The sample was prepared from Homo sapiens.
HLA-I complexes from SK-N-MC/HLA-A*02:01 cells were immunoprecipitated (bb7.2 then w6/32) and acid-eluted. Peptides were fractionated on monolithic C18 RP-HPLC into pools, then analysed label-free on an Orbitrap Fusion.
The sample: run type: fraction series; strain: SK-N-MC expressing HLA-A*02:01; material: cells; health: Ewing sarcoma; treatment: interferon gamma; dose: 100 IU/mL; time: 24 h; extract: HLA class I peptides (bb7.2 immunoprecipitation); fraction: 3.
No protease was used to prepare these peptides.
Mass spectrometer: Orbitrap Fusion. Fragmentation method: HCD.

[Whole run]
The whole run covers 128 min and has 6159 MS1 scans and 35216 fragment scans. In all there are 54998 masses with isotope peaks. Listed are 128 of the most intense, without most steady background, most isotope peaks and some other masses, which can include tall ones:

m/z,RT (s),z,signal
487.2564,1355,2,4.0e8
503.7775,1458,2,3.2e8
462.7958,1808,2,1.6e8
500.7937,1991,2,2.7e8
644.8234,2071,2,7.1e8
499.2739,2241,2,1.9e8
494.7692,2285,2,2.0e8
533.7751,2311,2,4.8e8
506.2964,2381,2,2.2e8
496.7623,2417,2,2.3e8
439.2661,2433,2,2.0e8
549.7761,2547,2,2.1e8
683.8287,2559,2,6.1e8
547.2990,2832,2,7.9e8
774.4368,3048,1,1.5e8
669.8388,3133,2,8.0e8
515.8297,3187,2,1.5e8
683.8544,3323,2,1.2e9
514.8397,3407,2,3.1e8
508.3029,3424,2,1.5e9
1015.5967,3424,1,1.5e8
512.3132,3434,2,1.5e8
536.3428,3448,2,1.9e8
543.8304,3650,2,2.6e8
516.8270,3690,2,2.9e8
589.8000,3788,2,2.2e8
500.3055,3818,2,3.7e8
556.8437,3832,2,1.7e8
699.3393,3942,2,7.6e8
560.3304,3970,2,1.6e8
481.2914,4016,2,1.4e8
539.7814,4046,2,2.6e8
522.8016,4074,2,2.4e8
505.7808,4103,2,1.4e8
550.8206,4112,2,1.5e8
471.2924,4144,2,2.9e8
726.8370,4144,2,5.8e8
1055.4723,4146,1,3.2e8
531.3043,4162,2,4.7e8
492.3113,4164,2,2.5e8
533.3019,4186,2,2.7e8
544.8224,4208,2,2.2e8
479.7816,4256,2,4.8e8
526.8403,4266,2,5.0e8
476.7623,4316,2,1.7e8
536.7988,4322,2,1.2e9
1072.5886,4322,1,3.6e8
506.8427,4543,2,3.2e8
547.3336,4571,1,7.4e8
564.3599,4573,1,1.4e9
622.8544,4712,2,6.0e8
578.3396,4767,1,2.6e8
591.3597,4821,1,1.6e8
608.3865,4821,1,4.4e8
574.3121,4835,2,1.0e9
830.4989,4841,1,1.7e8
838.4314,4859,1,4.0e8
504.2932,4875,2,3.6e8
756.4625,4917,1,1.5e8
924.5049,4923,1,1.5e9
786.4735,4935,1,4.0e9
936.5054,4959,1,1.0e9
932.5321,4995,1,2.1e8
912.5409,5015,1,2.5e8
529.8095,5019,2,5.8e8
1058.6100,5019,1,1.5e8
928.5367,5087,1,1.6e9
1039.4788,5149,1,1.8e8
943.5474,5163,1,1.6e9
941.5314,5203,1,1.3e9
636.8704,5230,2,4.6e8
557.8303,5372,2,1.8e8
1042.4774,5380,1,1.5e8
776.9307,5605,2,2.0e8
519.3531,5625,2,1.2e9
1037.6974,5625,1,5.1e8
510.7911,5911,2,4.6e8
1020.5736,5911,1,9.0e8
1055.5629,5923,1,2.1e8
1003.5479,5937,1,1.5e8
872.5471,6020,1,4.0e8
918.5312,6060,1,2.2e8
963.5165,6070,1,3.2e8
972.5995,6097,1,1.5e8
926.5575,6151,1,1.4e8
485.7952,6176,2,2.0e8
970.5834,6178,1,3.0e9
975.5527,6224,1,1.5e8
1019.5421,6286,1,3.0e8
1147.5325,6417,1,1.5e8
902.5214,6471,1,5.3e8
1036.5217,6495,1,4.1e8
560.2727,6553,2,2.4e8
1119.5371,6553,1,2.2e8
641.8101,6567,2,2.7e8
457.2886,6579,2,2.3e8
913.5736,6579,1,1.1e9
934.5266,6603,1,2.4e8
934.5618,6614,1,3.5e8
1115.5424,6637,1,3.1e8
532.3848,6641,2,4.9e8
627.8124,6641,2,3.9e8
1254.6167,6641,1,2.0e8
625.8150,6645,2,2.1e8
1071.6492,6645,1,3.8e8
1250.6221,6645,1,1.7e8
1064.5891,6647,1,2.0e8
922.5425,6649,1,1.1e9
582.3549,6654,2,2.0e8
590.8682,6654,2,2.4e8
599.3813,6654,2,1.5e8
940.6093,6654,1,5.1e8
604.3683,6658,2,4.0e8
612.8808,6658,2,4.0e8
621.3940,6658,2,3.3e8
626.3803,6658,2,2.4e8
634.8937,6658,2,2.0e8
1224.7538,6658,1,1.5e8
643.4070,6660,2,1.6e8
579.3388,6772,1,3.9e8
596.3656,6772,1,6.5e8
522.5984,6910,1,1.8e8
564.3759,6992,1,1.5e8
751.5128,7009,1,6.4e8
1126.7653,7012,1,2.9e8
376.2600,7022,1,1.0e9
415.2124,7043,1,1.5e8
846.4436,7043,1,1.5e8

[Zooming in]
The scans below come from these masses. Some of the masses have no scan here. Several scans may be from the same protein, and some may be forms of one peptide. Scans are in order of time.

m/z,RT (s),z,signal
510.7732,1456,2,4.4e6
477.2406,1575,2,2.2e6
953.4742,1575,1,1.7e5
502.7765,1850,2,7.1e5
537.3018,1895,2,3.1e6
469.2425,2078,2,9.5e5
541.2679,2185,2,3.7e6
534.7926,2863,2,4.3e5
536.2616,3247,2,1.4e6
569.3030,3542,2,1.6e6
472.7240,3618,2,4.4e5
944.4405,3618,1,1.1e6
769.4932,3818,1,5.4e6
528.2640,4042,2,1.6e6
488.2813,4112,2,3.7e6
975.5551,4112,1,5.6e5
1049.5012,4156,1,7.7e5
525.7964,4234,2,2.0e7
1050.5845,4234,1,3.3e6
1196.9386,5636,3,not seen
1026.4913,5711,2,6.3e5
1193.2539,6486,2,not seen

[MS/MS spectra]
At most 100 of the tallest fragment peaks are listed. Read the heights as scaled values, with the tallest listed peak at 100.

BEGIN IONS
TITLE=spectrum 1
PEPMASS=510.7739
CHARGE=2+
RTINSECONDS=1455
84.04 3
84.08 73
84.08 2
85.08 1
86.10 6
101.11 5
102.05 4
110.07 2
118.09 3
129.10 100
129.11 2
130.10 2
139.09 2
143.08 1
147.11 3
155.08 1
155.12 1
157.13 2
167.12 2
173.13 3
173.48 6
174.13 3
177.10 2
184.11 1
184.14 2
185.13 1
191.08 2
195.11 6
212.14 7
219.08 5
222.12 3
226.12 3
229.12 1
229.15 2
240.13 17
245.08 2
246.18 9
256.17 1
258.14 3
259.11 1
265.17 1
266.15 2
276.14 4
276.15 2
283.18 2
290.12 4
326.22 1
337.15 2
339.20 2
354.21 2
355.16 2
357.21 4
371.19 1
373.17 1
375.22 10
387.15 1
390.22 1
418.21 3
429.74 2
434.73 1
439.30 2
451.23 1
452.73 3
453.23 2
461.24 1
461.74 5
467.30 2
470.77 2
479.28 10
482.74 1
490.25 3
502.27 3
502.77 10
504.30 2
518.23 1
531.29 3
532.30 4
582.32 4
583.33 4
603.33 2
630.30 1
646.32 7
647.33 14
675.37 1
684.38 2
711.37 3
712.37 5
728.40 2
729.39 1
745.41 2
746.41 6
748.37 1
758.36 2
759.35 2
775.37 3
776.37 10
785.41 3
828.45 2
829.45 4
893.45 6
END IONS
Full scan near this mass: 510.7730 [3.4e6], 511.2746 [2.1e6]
Best match: KM[Oxidation]AAIDEKV - 90%
Protein: Tetratricopeptide repeat protein 28 (TTC28, Q96AY4)
Labelled peaks:
* 118.09 = y1
* 246.18 = y2
* 375.22 = y3
* 490.25 = y4
* 603.33 = y5
* 745.41 = y7
* 276.14 = b2
* 418.21 = b4
* 531.29 = b5
* 266.15 = b5 2+
* 646.32 = b6
* 775.37 = b7
* 229.15 = y2-NH3
* 357.21 = y3-H2O
* 828.45 = y8-CH4SO
* 212.14 = b2-CH4SO
* 259.11 = b2-NH3
* 283.18 = b3-CH4SO
* 354.21 = b4-CH4SO
* 467.30 = b5-CH4SO
* 582.32 = b6-CH4SO
* 711.37 = b7-CH4SO
* 101.11 = a1
* 390.22 = a4
* 84.04 = imm. E-H2O
* 84.08 = imm. K-NH3
* 86.10 = imm. L/I
* 102.05 = imm. E

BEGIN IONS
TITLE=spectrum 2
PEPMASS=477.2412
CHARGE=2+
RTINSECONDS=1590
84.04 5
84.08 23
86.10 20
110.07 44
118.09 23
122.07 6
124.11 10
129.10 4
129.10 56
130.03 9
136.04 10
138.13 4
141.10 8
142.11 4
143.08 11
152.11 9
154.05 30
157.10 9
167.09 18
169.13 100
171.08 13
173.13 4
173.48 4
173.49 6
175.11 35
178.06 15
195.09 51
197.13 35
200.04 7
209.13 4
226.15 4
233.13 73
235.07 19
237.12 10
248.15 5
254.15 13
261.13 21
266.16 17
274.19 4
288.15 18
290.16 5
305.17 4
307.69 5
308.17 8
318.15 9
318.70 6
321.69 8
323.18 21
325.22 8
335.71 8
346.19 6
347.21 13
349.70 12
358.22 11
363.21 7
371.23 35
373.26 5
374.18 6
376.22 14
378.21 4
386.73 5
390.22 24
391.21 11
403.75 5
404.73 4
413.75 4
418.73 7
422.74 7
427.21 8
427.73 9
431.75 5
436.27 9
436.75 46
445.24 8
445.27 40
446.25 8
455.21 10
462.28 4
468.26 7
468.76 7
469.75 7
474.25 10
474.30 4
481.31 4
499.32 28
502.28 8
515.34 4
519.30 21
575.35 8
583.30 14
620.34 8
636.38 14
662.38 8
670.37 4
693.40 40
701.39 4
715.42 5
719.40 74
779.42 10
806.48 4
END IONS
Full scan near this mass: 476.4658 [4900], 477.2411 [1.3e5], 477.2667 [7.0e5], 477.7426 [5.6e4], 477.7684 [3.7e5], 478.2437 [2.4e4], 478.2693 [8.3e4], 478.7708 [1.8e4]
Best match: SM[Oxidation]GSTTVRV - 90%
Protein: Receptor-type tyrosine-protein phosphatase F (PTPRF, P10586)
Labelled peaks:
* 118.09 = y1
* 274.19 = y2
* 373.26 = y3
* 474.30 = y4
* 575.35 = y5
* 662.38 = y6
* 719.40 = y7
* 235.07 = b2
* 323.18 = y6-NH3 2+
* 701.39 = y7-H2O
* 171.08 = b2-CH4SO
* 445.24 = precursor-CH4SO 2+
Looks chimeric with: M[Oxidation]LGHKPVGV [z=2] - y2 175.11, b2 261.13, b3 318.15, y4 371.23, b4 455.21, y5 499.32, b5 583.30, y6 636.38, y7 693.40, b7 779.42, y8 806.48

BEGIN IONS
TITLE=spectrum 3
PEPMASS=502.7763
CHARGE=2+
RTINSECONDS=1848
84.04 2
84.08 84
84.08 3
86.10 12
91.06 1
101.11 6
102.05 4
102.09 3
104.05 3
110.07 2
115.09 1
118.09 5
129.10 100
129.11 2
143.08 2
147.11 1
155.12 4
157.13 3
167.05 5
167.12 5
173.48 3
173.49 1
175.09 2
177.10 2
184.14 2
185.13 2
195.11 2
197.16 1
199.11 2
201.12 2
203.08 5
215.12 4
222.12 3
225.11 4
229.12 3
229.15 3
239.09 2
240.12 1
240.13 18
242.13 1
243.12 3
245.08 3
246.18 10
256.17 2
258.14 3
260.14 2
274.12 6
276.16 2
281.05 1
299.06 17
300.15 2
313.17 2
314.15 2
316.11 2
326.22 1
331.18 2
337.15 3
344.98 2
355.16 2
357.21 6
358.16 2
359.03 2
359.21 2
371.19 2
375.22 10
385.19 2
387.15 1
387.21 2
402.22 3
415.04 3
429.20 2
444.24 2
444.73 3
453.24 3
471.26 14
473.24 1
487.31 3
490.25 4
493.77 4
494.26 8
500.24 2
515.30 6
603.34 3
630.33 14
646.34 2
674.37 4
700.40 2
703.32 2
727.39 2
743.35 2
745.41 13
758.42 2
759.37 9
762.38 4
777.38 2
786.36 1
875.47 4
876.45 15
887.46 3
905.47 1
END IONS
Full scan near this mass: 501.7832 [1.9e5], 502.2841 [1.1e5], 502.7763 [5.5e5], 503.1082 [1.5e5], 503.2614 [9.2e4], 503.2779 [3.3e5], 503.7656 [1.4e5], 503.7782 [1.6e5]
Compared with scan 1, this peptide measures about 16.00 Da lighter. The peaks in common include that scan's y1, y2, y3, y4, y5 and y7. Shifted by that mass: scan 1's b2 to 260.14, b4 to 402.22, b5 to 515.30, b6 to 630.33, b7 to 759.37.
Best match: KMAAIDEKV - 99%
Protein: Tetratricopeptide repeat protein 28 (TTC28, Q96AY4)
Labelled peaks:
* 118.09 = y1
* 246.18 = y2
* 375.22 = y3
* 490.25 = y4
* 603.34 = y5
* 674.37 = y6
* 745.41 = y7
* 876.45 = y8
* 260.14 = b2
* 331.18 = b3
* 402.22 = b4
* 515.30 = b5
* 630.33 = b6
* 759.37 = b7
* 887.46 = b8
* 444.24 = b8 2+
* 229.15 = y2-NH3
* 357.21 = y3-H2O
* 727.39 = y7-H2O
* 242.13 = b2-H2O
* 243.12 = b2-NH3
* 313.17 = b3-H2O
* 314.15 = b3-NH3
* 385.19 = b4-NH3
* 101.11 = a1
* 487.31 = a5
* 493.77 = precursor-H2O 2+
* 494.26 = precursor-NH3 2+
* 256.17 = AAI internal
* 274.12 = MAA internal
* 300.15 = AID internal
* 358.16 = IDE internal
* 371.19 = AAID internal
* 387.21 = MAAI internal
* 429.20 = AIDE internal
* 84.04 = imm. E-H2O
* 84.08 = imm. K-NH3
* 86.10 = imm. L/I
* 102.05 = imm. E
* 104.05 = imm. M

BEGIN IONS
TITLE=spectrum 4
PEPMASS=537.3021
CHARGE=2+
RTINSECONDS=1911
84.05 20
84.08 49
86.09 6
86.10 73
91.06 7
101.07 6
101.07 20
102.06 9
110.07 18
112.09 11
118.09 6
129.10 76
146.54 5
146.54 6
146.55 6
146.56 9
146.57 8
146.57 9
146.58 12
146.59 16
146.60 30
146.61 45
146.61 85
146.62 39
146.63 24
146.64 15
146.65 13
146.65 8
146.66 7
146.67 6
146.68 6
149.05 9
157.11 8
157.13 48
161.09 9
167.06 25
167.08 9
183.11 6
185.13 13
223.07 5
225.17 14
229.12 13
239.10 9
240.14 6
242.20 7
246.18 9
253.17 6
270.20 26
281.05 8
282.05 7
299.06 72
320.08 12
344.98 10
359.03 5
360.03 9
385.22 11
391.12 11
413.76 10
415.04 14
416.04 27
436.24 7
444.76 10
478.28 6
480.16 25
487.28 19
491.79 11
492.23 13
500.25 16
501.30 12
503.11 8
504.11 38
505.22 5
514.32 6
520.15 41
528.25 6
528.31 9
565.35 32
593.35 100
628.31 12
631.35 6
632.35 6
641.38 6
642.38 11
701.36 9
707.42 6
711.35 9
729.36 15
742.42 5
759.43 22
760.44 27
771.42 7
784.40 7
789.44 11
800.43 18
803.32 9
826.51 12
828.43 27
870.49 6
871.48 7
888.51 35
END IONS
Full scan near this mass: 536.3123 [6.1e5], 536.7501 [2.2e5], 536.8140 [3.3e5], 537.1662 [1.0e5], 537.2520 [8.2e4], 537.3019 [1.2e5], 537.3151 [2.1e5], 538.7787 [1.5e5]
Best match: RIDDQTVKV - 90%
Protein: Ubiquitin carboxyl-terminal hydrolase 10 (USP10, Q14694)
Labelled peaks:
* 118.09 = y1
* 246.18 = y2
* 270.20 = b2
* 385.22 = b3
* 500.25 = b4
* 628.31 = b5
* 729.36 = b6
* 828.43 = b7
* 253.17 = b2-NH3
* 711.35 = b6-H2O
* 242.20 = a2
* 701.36 = a6
* 800.43 = a7
* 528.31 = precursor-H2O 2+
* 84.05 = imm. Q-NH3
* 84.08 = imm. K-NH3
* 86.10 = imm. L/I
* 101.07 = imm. Q
* 112.09 = imm. R-NH3

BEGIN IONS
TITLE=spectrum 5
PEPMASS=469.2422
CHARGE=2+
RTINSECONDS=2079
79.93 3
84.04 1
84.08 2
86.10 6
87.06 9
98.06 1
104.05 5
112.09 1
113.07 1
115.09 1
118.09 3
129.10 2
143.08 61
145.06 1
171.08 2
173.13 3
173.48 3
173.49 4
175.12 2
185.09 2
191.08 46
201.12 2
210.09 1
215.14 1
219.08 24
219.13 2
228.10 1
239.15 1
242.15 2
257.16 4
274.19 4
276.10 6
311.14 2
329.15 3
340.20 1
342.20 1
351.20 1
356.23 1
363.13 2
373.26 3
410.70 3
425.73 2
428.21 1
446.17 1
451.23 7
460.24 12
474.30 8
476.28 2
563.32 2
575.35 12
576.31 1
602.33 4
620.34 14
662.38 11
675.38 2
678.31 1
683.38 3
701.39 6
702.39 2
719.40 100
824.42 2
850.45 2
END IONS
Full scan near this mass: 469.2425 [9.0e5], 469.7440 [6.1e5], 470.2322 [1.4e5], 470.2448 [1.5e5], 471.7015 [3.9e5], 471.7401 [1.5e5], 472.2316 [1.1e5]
Compared with scan 2, this peptide measures about 16.00 Da lighter. Recurring here: that scan's y1, y2, y3, y4, y5, y6 and y7. Shifted by that mass: that scan's b2 to 219.08.
Best match: SMGSTTVRV - 99%
Protein: Receptor-type tyrosine-protein phosphatase F (PTPRF, P10586)
Labelled peaks:
* 118.09 = y1
* 274.19 = y2
* 373.26 = y3
* 474.30 = y4
* 575.35 = y5
* 662.38 = y6
* 719.40 = y7
* 850.45 = y8
* 425.73 = y8 2+
* 219.08 = b2
* 276.10 = b3
* 363.13 = b4
* 410.70 = b8 2+
* 257.16 = y2-NH3
* 356.23 = y3-NH3
* 701.39 = y7-H2O
* 351.20 = y7-H2O 2+
* 446.17 = b5-H2O
* 191.08 = a2
* 460.24 = precursor-H2O 2+
* 145.06 = GS internal
* 173.13 = TV-CO internal
* 201.12 = TV internal
* 104.05 = imm. M
* 112.09 = imm. R-NH3

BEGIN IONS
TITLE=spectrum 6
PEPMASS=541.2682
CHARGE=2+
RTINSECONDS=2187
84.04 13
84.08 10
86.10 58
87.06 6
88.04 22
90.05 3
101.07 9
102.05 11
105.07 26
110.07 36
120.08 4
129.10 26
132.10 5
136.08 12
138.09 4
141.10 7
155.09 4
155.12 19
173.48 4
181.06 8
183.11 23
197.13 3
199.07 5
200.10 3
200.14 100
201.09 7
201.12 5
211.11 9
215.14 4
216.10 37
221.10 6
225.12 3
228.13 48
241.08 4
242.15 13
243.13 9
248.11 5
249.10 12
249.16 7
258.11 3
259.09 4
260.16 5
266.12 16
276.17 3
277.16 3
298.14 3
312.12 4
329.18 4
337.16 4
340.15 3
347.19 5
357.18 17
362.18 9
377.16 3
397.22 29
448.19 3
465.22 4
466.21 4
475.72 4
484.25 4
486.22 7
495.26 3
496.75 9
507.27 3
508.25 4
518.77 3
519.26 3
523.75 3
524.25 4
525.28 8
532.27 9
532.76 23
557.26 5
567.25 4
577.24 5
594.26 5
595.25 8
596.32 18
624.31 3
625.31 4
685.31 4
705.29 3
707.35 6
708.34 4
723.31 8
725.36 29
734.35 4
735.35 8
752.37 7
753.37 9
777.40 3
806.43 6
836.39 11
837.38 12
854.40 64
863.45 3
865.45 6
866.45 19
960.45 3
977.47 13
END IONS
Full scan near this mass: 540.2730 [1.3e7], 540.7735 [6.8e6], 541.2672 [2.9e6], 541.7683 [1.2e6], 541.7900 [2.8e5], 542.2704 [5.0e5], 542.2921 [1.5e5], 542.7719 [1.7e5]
Best match: NLEEAQHQL - 99%
Protein: Tetratricopeptide repeat protein 28 (TTC28, Q96AY4)
Labelled peaks:
* 132.10 = y1
* 260.16 = y2
* 397.22 = y3
* 525.28 = y4
* 596.32 = y5
* 725.36 = y6
* 854.40 = y7
* 484.25 = y8 2+
* 228.13 = b2
* 357.18 = b3
* 486.22 = b4
* 557.26 = b5
* 685.31 = b6
* 475.72 = b8 2+
* 242.15 = y2-H2O
* 243.13 = y2-NH3
* 507.27 = y4-H2O
* 508.25 = y4-NH3
* 707.35 = y6-H2O
* 836.39 = y7-H2O
* 211.11 = b2-NH3
* 340.15 = b3-NH3
* 87.06 = a1
* 200.14 = a2
* 329.18 = a3
* 532.27 = precursor-H2O 2+
* 532.76 = precursor-NH3 2+
* 200.10 = AQ internal
* 201.09 = EA internal
* 241.08 = EE-H2O internal
* 259.09 = EE internal
* 266.12 = QH internal
* 337.16 = AQH internal
* 465.22 = AQHQ internal
* 466.21 = EAQH internal
* 84.04 = imm. E-H2O
* 86.10 = imm. L/I
* 101.07 = imm. Q
* 102.05 = imm. E
* 110.07 = imm. H

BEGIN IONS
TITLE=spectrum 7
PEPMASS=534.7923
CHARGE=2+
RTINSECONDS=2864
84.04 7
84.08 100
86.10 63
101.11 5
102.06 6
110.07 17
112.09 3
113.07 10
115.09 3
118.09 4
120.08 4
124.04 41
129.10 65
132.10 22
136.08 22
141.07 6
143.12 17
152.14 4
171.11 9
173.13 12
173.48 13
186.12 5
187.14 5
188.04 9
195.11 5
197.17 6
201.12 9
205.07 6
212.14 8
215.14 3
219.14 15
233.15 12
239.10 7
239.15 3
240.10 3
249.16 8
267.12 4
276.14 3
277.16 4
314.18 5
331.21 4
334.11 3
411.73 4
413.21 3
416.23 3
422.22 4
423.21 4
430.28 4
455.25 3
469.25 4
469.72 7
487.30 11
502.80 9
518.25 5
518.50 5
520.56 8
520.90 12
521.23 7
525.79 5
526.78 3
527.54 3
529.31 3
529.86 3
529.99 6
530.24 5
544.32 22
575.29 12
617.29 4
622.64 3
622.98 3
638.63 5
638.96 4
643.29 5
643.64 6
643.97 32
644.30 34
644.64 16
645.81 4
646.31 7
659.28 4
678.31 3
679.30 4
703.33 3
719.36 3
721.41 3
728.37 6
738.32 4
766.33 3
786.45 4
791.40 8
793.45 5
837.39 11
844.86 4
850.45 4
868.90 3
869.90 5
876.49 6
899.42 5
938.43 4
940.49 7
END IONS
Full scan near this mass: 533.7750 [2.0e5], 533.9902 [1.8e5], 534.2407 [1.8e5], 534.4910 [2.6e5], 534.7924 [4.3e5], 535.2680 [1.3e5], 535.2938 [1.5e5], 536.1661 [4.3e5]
Best match: KM[Oxidation]FKGLESL - 99%
Protein: Slit homolog 2 protein (SLIT2, O94813)
Labelled peaks:
* 132.10 = y1
* 219.14 = y2
* 793.45 = y7
* 940.49 = y8
* 276.14 = b2
* 423.21 = b3
* 721.41 = b6
* 850.45 = b7
* 469.25 = b8 2+
* 201.12 = y2-H2O
* 876.49 = y8-CH4SO
* 212.14 = b2-CH4SO
* 487.30 = b4-CH4SO
* 544.32 = b5-CH4SO
* 786.45 = b7-CH4SO
* 101.11 = a1
* 502.80 = precursor-CH4SO 2+
* 525.79 = precursor-H2O 2+
* 84.04 = imm. E-H2O
* 84.08 = imm. K-NH3
* 86.10 = imm. L/I
* 102.06 = imm. E
* 120.08 = imm. F

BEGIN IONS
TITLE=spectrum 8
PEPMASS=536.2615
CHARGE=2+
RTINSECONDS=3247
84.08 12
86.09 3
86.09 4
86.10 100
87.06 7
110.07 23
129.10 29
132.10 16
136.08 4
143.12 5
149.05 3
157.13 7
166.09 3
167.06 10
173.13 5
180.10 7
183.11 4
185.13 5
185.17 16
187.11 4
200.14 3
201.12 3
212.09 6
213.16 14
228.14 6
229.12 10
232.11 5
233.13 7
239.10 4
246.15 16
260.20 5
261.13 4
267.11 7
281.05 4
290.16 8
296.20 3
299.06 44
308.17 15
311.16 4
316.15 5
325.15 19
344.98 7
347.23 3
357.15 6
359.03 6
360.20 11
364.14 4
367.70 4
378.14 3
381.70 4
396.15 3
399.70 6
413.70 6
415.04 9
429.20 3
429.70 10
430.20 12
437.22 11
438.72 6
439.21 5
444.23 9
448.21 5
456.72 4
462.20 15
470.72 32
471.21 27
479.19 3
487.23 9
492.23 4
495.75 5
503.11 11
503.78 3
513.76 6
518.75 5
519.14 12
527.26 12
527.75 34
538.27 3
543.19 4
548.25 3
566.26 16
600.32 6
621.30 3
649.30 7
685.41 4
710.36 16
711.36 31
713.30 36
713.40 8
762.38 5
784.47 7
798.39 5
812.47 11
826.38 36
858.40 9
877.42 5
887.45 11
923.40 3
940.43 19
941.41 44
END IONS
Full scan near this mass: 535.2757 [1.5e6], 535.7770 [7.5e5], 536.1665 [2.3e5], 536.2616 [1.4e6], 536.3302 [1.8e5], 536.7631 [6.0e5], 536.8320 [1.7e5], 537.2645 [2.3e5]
Best match: GLHEEM[Oxidation]LNL - 99%
Protein: Ubiquitin carboxyl-terminal hydrolase 10 (USP10, Q14694)
Labelled peaks:
* 132.10 = y1
* 246.15 = y2
* 308.17 = b3
* 437.22 = b4
* 566.26 = b5
* 713.30 = b6
* 357.15 = b6 2+
* 826.38 = b7
* 413.70 = b7 2+
* 940.43 = b8
* 470.72 = b8 2+
* 228.14 = y2-H2O
* 229.12 = y2-NH3
* 290.16 = b3-H2O
* 548.25 = b5-H2O
* 649.30 = b6-CH4SO
* 762.38 = b7-CH4SO
* 923.40 = b8-NH3
* 462.20 = b8-NH3 2+
* 143.12 = a2
* 538.27 = a5
* 798.39 = a7
* 527.26 = precursor-H2O 2+
* 527.75 = precursor-NH3 2+
* 378.14 = HEE-H2O internal
* 396.15 = HEE internal
* 543.19 = HEEM[Oxidation] internal
* 86.10 = imm. L/I
* 87.06 = imm. N
* 110.07 = imm. H

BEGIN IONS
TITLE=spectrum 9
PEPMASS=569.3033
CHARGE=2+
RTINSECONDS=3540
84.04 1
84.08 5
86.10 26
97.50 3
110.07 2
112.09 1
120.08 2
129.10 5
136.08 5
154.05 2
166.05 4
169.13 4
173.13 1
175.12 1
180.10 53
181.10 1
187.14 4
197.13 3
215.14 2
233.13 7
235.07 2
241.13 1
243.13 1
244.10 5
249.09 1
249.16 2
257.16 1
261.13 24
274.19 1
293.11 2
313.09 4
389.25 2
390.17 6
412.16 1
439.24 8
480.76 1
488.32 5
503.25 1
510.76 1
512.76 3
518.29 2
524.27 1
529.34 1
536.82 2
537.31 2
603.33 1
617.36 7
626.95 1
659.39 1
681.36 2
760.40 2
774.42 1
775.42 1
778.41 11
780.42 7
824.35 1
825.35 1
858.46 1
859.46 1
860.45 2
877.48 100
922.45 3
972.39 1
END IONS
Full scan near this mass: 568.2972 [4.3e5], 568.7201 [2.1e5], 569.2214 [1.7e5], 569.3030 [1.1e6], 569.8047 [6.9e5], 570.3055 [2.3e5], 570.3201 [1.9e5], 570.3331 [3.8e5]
Best match: IM[Oxidation]PYELTRV - 99%
Protein: Receptor-type tyrosine-protein phosphatase F (PTPRF, P10586)
Labelled peaks:
* 274.19 = y2
* 488.32 = y4
* 617.36 = y5
* 780.42 = y6
* 877.48 = y7
* 439.24 = y7 2+
* 512.76 = y8 2+
* 261.13 = b2
* 510.76 = b8 2+
* 257.16 = y2-NH3
* 859.46 = y7-H2O
* 860.45 = y7-NH3
* 480.76 = y8-CH4SO 2+
* 197.13 = b2-CH4SO
* 233.13 = a2
* 187.14 = LT-CO internal
* 215.14 = LT internal
* 243.13 = EL internal
* 293.11 = YE internal
* 390.17 = PYE internal
* 503.25 = PYEL internal
* 760.40 = PYELTR internal
* 84.04 = imm. E-H2O
* 86.10 = imm. L/I
* 112.09 = imm. R-NH3
* 136.08 = imm. Y

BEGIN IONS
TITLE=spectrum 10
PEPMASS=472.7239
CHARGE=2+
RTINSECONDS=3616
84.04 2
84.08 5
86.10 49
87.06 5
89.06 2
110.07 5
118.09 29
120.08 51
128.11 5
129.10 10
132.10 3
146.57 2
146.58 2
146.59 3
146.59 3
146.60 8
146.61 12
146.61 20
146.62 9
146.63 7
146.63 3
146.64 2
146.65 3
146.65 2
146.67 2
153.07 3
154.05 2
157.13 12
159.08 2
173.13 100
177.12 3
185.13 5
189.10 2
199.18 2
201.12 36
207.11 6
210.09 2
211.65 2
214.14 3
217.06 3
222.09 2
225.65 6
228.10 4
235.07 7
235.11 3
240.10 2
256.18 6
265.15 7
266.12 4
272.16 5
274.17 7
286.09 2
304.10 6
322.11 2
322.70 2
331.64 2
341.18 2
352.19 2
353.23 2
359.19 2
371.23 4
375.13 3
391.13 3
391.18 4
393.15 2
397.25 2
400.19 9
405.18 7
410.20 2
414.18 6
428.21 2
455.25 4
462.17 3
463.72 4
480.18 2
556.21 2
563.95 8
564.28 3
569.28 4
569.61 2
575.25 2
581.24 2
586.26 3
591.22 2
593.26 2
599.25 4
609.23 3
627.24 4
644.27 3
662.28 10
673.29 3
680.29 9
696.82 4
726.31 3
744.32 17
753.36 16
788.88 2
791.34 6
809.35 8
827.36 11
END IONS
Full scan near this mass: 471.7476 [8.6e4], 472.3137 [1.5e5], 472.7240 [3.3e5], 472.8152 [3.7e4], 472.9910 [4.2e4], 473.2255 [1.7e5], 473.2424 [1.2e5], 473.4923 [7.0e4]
Best match: SIASSM[Oxidation]SFV - 99%
Protein: Tetratricopeptide repeat protein 28 (TTC28, Q96AY4)
Labelled peaks:
* 118.09 = y1
* 265.15 = y2
* 352.19 = y3
* 586.26 = y5
* 673.29 = y6
* 744.32 = y7
* 201.12 = b2
* 272.16 = b3
* 359.19 = b4
* 593.26 = b6
* 680.29 = b7
* 827.36 = b8
* 726.31 = y7-H2O
* 341.18 = b4-H2O
* 428.21 = b5-H2O
* 575.25 = b6-H2O
* 662.28 = b7-H2O
* 809.35 = b8-H2O
* 173.13 = a2
* 463.72 = precursor-H2O 2+
* 157.13 = IA-CO internal
* 159.08 = AS internal
* 185.13 = IA internal
* 207.11 = SF-CO internal
* 217.06 = SM[Oxidation]-H2O internal
* 235.07 = SM[Oxidation] internal
* 235.11 = SF internal
* 304.10 = SSM[Oxidation]-H2O internal
* 322.11 = SSM[Oxidation] internal
* 393.15 = ASSM[Oxidation] internal
* 86.10 = imm. L/I
* 120.08 = imm. F

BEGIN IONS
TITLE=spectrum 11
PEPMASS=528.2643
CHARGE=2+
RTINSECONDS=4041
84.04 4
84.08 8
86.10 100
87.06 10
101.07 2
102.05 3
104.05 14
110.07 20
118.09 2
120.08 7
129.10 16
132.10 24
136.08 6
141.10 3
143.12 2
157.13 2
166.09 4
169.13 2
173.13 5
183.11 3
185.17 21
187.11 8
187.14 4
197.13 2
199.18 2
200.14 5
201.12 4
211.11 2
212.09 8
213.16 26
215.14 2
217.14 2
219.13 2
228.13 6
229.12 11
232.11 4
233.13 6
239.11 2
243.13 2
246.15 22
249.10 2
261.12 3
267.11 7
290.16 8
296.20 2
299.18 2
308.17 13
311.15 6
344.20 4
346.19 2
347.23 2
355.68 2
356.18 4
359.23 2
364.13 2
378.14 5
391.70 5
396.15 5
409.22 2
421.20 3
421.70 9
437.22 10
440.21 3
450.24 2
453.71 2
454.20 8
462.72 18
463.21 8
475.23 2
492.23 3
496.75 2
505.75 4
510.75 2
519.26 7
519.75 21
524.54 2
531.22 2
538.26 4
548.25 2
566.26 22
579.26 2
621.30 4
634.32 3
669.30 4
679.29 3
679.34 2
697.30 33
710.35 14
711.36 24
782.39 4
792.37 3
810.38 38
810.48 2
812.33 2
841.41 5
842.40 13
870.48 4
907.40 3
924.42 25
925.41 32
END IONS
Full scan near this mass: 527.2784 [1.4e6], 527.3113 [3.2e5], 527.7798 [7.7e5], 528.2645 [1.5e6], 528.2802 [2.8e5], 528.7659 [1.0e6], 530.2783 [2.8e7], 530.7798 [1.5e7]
Against scan 8, the neutral mass is about 15.99 Da lighter. Shared peaks include that scan's b3, b4, b5, y1 and y2. Moved by the same mass, divided by the ion's charge: scan 8's b6 to 697.30, b7 to 810.38, b8 to 924.42, b8 2+ to 462.72.
Best match: GLHEEMLNL - 99%
Protein: Ubiquitin carboxyl-terminal hydrolase 10 (USP10, Q14694)
Labelled peaks:
* 132.10 = y1
* 246.15 = y2
* 359.23 = y3
* 308.17 = b3
* 437.22 = b4
* 566.26 = b5
* 697.30 = b6
* 810.38 = b7
* 924.42 = b8
* 462.72 = b8 2+
* 228.13 = y2-H2O
* 229.12 = y2-NH3
* 290.16 = b3-H2O
* 548.25 = b5-H2O
* 679.29 = b6-H2O
* 792.37 = b7-H2O
* 907.40 = b8-NH3
* 453.71 = b8-H2O 2+
* 454.20 = b8-NH3 2+
* 143.12 = a2
* 409.22 = a4
* 538.26 = a5
* 669.30 = a6
* 782.39 = a7
* 519.26 = precursor-H2O 2+
* 519.75 = precursor-NH3 2+
* 239.11 = HE-CO internal
* 249.10 = HE-H2O internal
* 267.11 = HE internal
* 378.14 = HEE-H2O internal
* 396.15 = HEE internal
* 84.04 = imm. E-H2O
* 86.10 = imm. L/I
* 87.06 = imm. N
* 102.05 = imm. E
* 104.05 = imm. M
* 110.07 = imm. H
Looks chimeric with: VLMPYCKSL [z=2] - b2 213.16, y2 219.13, b3 344.20, y3 347.23, y4 450.24, y6 710.35

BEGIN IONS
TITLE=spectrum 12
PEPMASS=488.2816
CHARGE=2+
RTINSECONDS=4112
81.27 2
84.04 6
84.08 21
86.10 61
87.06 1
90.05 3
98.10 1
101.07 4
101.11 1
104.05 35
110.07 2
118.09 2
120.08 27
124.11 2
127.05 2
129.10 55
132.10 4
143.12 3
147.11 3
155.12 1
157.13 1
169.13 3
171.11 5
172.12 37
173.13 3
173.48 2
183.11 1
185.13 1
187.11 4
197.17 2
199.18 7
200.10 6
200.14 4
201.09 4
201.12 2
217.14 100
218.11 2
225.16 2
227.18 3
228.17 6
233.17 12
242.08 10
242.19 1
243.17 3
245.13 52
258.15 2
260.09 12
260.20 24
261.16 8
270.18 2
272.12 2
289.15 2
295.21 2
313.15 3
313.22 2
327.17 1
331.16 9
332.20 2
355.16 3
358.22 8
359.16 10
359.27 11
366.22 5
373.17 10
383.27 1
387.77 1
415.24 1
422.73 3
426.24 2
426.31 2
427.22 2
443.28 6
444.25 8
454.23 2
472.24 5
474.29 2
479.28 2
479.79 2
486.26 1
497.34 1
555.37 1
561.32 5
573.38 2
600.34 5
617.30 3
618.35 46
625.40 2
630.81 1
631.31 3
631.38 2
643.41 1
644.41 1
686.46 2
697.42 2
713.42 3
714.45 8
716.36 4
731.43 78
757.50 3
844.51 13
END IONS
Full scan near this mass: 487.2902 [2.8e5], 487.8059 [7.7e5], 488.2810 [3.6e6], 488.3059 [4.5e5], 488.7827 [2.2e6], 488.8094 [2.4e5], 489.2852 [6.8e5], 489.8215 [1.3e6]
Best match: MLIGSDVKL - 99%
Protein: Tetratricopeptide repeat protein 28 (TTC28, Q96AY4)
Labelled peaks:
* 132.10 = y1
* 260.20 = y2
* 359.27 = y3
* 474.29 = y4
* 561.32 = y5
* 618.35 = y6
* 731.43 = y7
* 366.22 = y7 2+
* 844.51 = y8
* 245.13 = b2
* 358.22 = b3
* 415.24 = b4
* 617.30 = b6
* 716.36 = b7
* 422.73 = b8 2+
* 242.19 = y2-H2O
* 243.17 = y2-NH3
* 600.34 = y6-H2O
* 713.42 = y7-H2O
* 217.14 = a2
* 479.28 = precursor-H2O 2+
* 143.12 = IG-CO internal
* 171.11 = IG internal
* 199.18 = LI-CO internal
* 227.18 = LI internal
* 228.17 = VK internal
* 242.08 = GSD-H2O internal
* 258.15 = IGS internal
* 260.09 = GSD internal
* 359.16 = GSDV internal
* 373.17 = IGSD internal
* 84.08 = imm. K-NH3
* 86.10 = imm. L/I
* 101.11 = imm. K
* 104.05 = imm. M
Looks chimeric with: FLAKLIAQA [z=2] - y1 90.05, y2 218.11, b2 261.16, y3 289.15, b3 332.20, b5 573.38, y6 643.41, b6 686.46, y7 714.45, b7 757.50

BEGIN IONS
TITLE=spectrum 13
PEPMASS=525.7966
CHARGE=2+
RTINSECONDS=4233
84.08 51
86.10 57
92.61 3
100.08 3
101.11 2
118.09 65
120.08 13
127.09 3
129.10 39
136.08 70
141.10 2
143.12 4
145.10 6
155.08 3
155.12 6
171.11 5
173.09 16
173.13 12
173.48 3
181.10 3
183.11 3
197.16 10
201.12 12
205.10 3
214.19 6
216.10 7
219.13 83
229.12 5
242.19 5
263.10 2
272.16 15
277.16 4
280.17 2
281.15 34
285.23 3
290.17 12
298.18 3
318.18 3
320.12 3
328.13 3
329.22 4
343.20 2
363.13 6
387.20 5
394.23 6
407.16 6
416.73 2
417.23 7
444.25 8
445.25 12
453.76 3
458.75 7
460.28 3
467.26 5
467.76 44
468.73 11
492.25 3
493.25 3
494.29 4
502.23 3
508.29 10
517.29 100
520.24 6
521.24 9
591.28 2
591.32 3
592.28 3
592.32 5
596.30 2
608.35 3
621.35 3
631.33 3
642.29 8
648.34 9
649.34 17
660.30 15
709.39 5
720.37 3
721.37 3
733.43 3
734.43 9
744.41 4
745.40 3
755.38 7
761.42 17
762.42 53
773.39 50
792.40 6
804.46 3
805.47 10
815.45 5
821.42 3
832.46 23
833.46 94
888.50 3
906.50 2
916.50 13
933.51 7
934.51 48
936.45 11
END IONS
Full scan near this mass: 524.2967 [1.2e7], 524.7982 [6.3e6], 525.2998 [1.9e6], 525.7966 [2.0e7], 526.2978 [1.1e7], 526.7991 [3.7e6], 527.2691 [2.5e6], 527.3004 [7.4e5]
Best match: KISDFGLATV - 99%
Protein: Serine/threonine-protein kinase Chk1 (CHEK1, O14757)
Labelled peaks:
* 118.09 = y1
* 219.13 = y2
* 290.17 = y3
* 460.28 = y5
* 242.19 = b2
* 329.22 = b3
* 444.25 = b4
* 591.32 = b5
* 648.34 = b6
* 761.42 = b7
* 832.46 = b8
* 416.73 = b8 2+
* 933.51 = b9
* 467.26 = b9 2+
* 100.08 = y1-H2O
* 201.12 = y2-H2O
* 272.16 = y3-H2O
* 101.11 = a1
* 214.19 = a2
* 733.43 = a7
* 804.46 = a8
* 318.18 = FGL internal
* 320.12 = DFG internal
* 343.20 = GLAT internal
* 407.16 = SDFG internal
* 84.08 = imm. K-NH3
* 86.10 = imm. L/I
* 120.08 = imm. F

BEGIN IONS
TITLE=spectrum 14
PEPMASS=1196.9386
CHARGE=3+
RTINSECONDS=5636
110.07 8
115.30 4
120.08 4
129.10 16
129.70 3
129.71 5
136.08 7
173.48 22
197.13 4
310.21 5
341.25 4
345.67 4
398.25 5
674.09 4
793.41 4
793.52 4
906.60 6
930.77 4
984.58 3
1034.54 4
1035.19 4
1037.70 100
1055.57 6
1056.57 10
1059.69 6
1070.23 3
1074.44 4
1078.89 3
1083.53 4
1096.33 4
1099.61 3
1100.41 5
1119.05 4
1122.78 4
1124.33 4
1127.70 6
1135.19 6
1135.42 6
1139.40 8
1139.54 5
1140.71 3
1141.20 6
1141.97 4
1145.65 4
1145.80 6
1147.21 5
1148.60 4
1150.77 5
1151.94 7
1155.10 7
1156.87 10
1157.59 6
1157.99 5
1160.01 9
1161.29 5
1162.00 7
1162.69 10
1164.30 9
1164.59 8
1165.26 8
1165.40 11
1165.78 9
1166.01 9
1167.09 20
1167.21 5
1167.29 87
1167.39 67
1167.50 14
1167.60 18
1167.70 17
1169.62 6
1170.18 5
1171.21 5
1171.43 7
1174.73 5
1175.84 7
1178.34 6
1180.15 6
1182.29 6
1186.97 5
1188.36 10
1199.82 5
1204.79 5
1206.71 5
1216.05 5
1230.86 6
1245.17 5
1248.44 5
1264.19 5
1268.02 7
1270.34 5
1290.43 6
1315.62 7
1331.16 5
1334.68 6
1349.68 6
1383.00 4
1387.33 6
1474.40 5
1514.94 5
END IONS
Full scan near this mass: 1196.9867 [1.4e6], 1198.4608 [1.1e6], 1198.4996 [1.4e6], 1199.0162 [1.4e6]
Best match: unidentified

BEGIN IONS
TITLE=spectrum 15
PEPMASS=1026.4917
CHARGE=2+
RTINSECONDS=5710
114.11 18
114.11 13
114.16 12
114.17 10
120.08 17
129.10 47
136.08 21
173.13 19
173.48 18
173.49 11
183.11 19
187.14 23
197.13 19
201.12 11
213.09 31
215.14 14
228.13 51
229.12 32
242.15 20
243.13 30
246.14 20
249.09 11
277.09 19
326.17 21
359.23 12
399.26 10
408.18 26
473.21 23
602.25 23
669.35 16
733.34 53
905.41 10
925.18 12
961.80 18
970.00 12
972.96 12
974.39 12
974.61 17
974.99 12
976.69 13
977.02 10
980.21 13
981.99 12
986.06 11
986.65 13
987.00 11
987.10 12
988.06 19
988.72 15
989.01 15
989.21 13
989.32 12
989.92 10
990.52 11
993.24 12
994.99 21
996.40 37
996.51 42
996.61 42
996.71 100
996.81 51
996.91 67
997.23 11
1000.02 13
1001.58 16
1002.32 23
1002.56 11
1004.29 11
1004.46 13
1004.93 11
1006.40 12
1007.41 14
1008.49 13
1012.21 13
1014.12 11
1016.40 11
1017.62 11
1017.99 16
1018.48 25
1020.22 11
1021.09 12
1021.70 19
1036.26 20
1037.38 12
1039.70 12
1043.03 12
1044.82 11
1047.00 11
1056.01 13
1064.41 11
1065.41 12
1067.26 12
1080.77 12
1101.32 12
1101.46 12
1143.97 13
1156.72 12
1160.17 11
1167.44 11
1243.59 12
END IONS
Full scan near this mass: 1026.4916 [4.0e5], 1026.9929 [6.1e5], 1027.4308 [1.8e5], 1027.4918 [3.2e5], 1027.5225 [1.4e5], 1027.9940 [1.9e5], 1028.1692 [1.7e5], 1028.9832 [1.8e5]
Best match: unassigned

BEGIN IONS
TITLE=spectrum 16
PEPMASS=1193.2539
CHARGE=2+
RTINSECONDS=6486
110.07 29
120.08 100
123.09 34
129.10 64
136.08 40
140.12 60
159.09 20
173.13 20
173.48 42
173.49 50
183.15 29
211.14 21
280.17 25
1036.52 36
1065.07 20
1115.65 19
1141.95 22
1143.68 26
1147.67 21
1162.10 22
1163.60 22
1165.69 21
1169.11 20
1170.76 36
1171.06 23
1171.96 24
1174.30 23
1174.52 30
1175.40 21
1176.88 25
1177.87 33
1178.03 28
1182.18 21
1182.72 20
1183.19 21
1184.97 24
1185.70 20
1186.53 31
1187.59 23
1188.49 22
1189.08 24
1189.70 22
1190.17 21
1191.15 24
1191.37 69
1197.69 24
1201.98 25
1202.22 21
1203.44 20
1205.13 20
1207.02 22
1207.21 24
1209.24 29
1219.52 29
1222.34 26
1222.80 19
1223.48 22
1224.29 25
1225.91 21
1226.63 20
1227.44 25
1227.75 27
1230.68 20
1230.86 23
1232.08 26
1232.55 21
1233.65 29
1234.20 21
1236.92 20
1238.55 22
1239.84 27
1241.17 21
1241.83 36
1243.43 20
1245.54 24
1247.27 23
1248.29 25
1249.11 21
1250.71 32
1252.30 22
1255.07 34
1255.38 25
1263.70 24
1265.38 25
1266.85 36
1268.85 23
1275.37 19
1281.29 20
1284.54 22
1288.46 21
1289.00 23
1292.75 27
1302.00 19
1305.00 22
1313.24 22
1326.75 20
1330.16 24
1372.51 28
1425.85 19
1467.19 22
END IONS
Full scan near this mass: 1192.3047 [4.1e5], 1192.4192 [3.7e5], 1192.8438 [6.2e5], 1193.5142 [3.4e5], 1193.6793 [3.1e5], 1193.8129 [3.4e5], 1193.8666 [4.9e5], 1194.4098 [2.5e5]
Best match: none found

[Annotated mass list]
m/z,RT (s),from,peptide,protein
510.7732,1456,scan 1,KM[Oxidation]AAIDEKV,TTC28
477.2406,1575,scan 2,SM[Oxidation]GSTTVRV,PTPRF
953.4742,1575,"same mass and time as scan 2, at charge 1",SM[Oxidation]GSTTVRV,PTPRF
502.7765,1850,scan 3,KMAAIDEKV,TTC28
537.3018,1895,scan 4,RIDDQTVKV,USP10
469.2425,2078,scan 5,SMGSTTVRV,PTPRF
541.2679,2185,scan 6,NLEEAQHQL,TTC28
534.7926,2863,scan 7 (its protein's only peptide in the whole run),KM[Oxidation]FKGLESL,SLIT2 (rests on one peptide)
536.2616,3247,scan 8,GLHEEM[Oxidation]LNL,USP10
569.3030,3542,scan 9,IM[Oxidation]PYELTRV,PTPRF
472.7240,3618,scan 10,SIASSM[Oxidation]SFV,TTC28
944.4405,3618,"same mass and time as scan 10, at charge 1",SIASSM[Oxidation]SFV,TTC28
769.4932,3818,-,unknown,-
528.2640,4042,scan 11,GLHEEMLNL,USP10
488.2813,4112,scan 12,MLIGSDVKL,TTC28
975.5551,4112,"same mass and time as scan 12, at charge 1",MLIGSDVKL,TTC28
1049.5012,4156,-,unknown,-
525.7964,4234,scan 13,KISDFGLATV,CHEK1
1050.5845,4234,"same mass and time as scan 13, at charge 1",KISDFGLATV,CHEK1
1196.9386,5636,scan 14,unknown,-
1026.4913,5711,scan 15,unknown,-
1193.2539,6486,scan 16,unknown,-

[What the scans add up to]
- Scans 1, 3, 6, 10 and 12: 4 peptides of Tetratricopeptide repeat protein 28 (TTC28, Q96AY4). These scans cover residues 1132-1140, 1709-1717, 1997-2005 and 2346-2354 of its 2481 residues.
- Scans 2, 5 and 9: 2 peptides of Receptor-type tyrosine-protein phosphatase F (PTPRF, P10586). These scans cover residues 617-625 and 1673-1681 of its 1907 residues.
- Scans 4, 8 and 11: 2 peptides of Ubiquitin carboxyl-terminal hydrolase 10 (USP10, Q14694). These scans cover residues 534-542 and 764-772 of its 798 residues.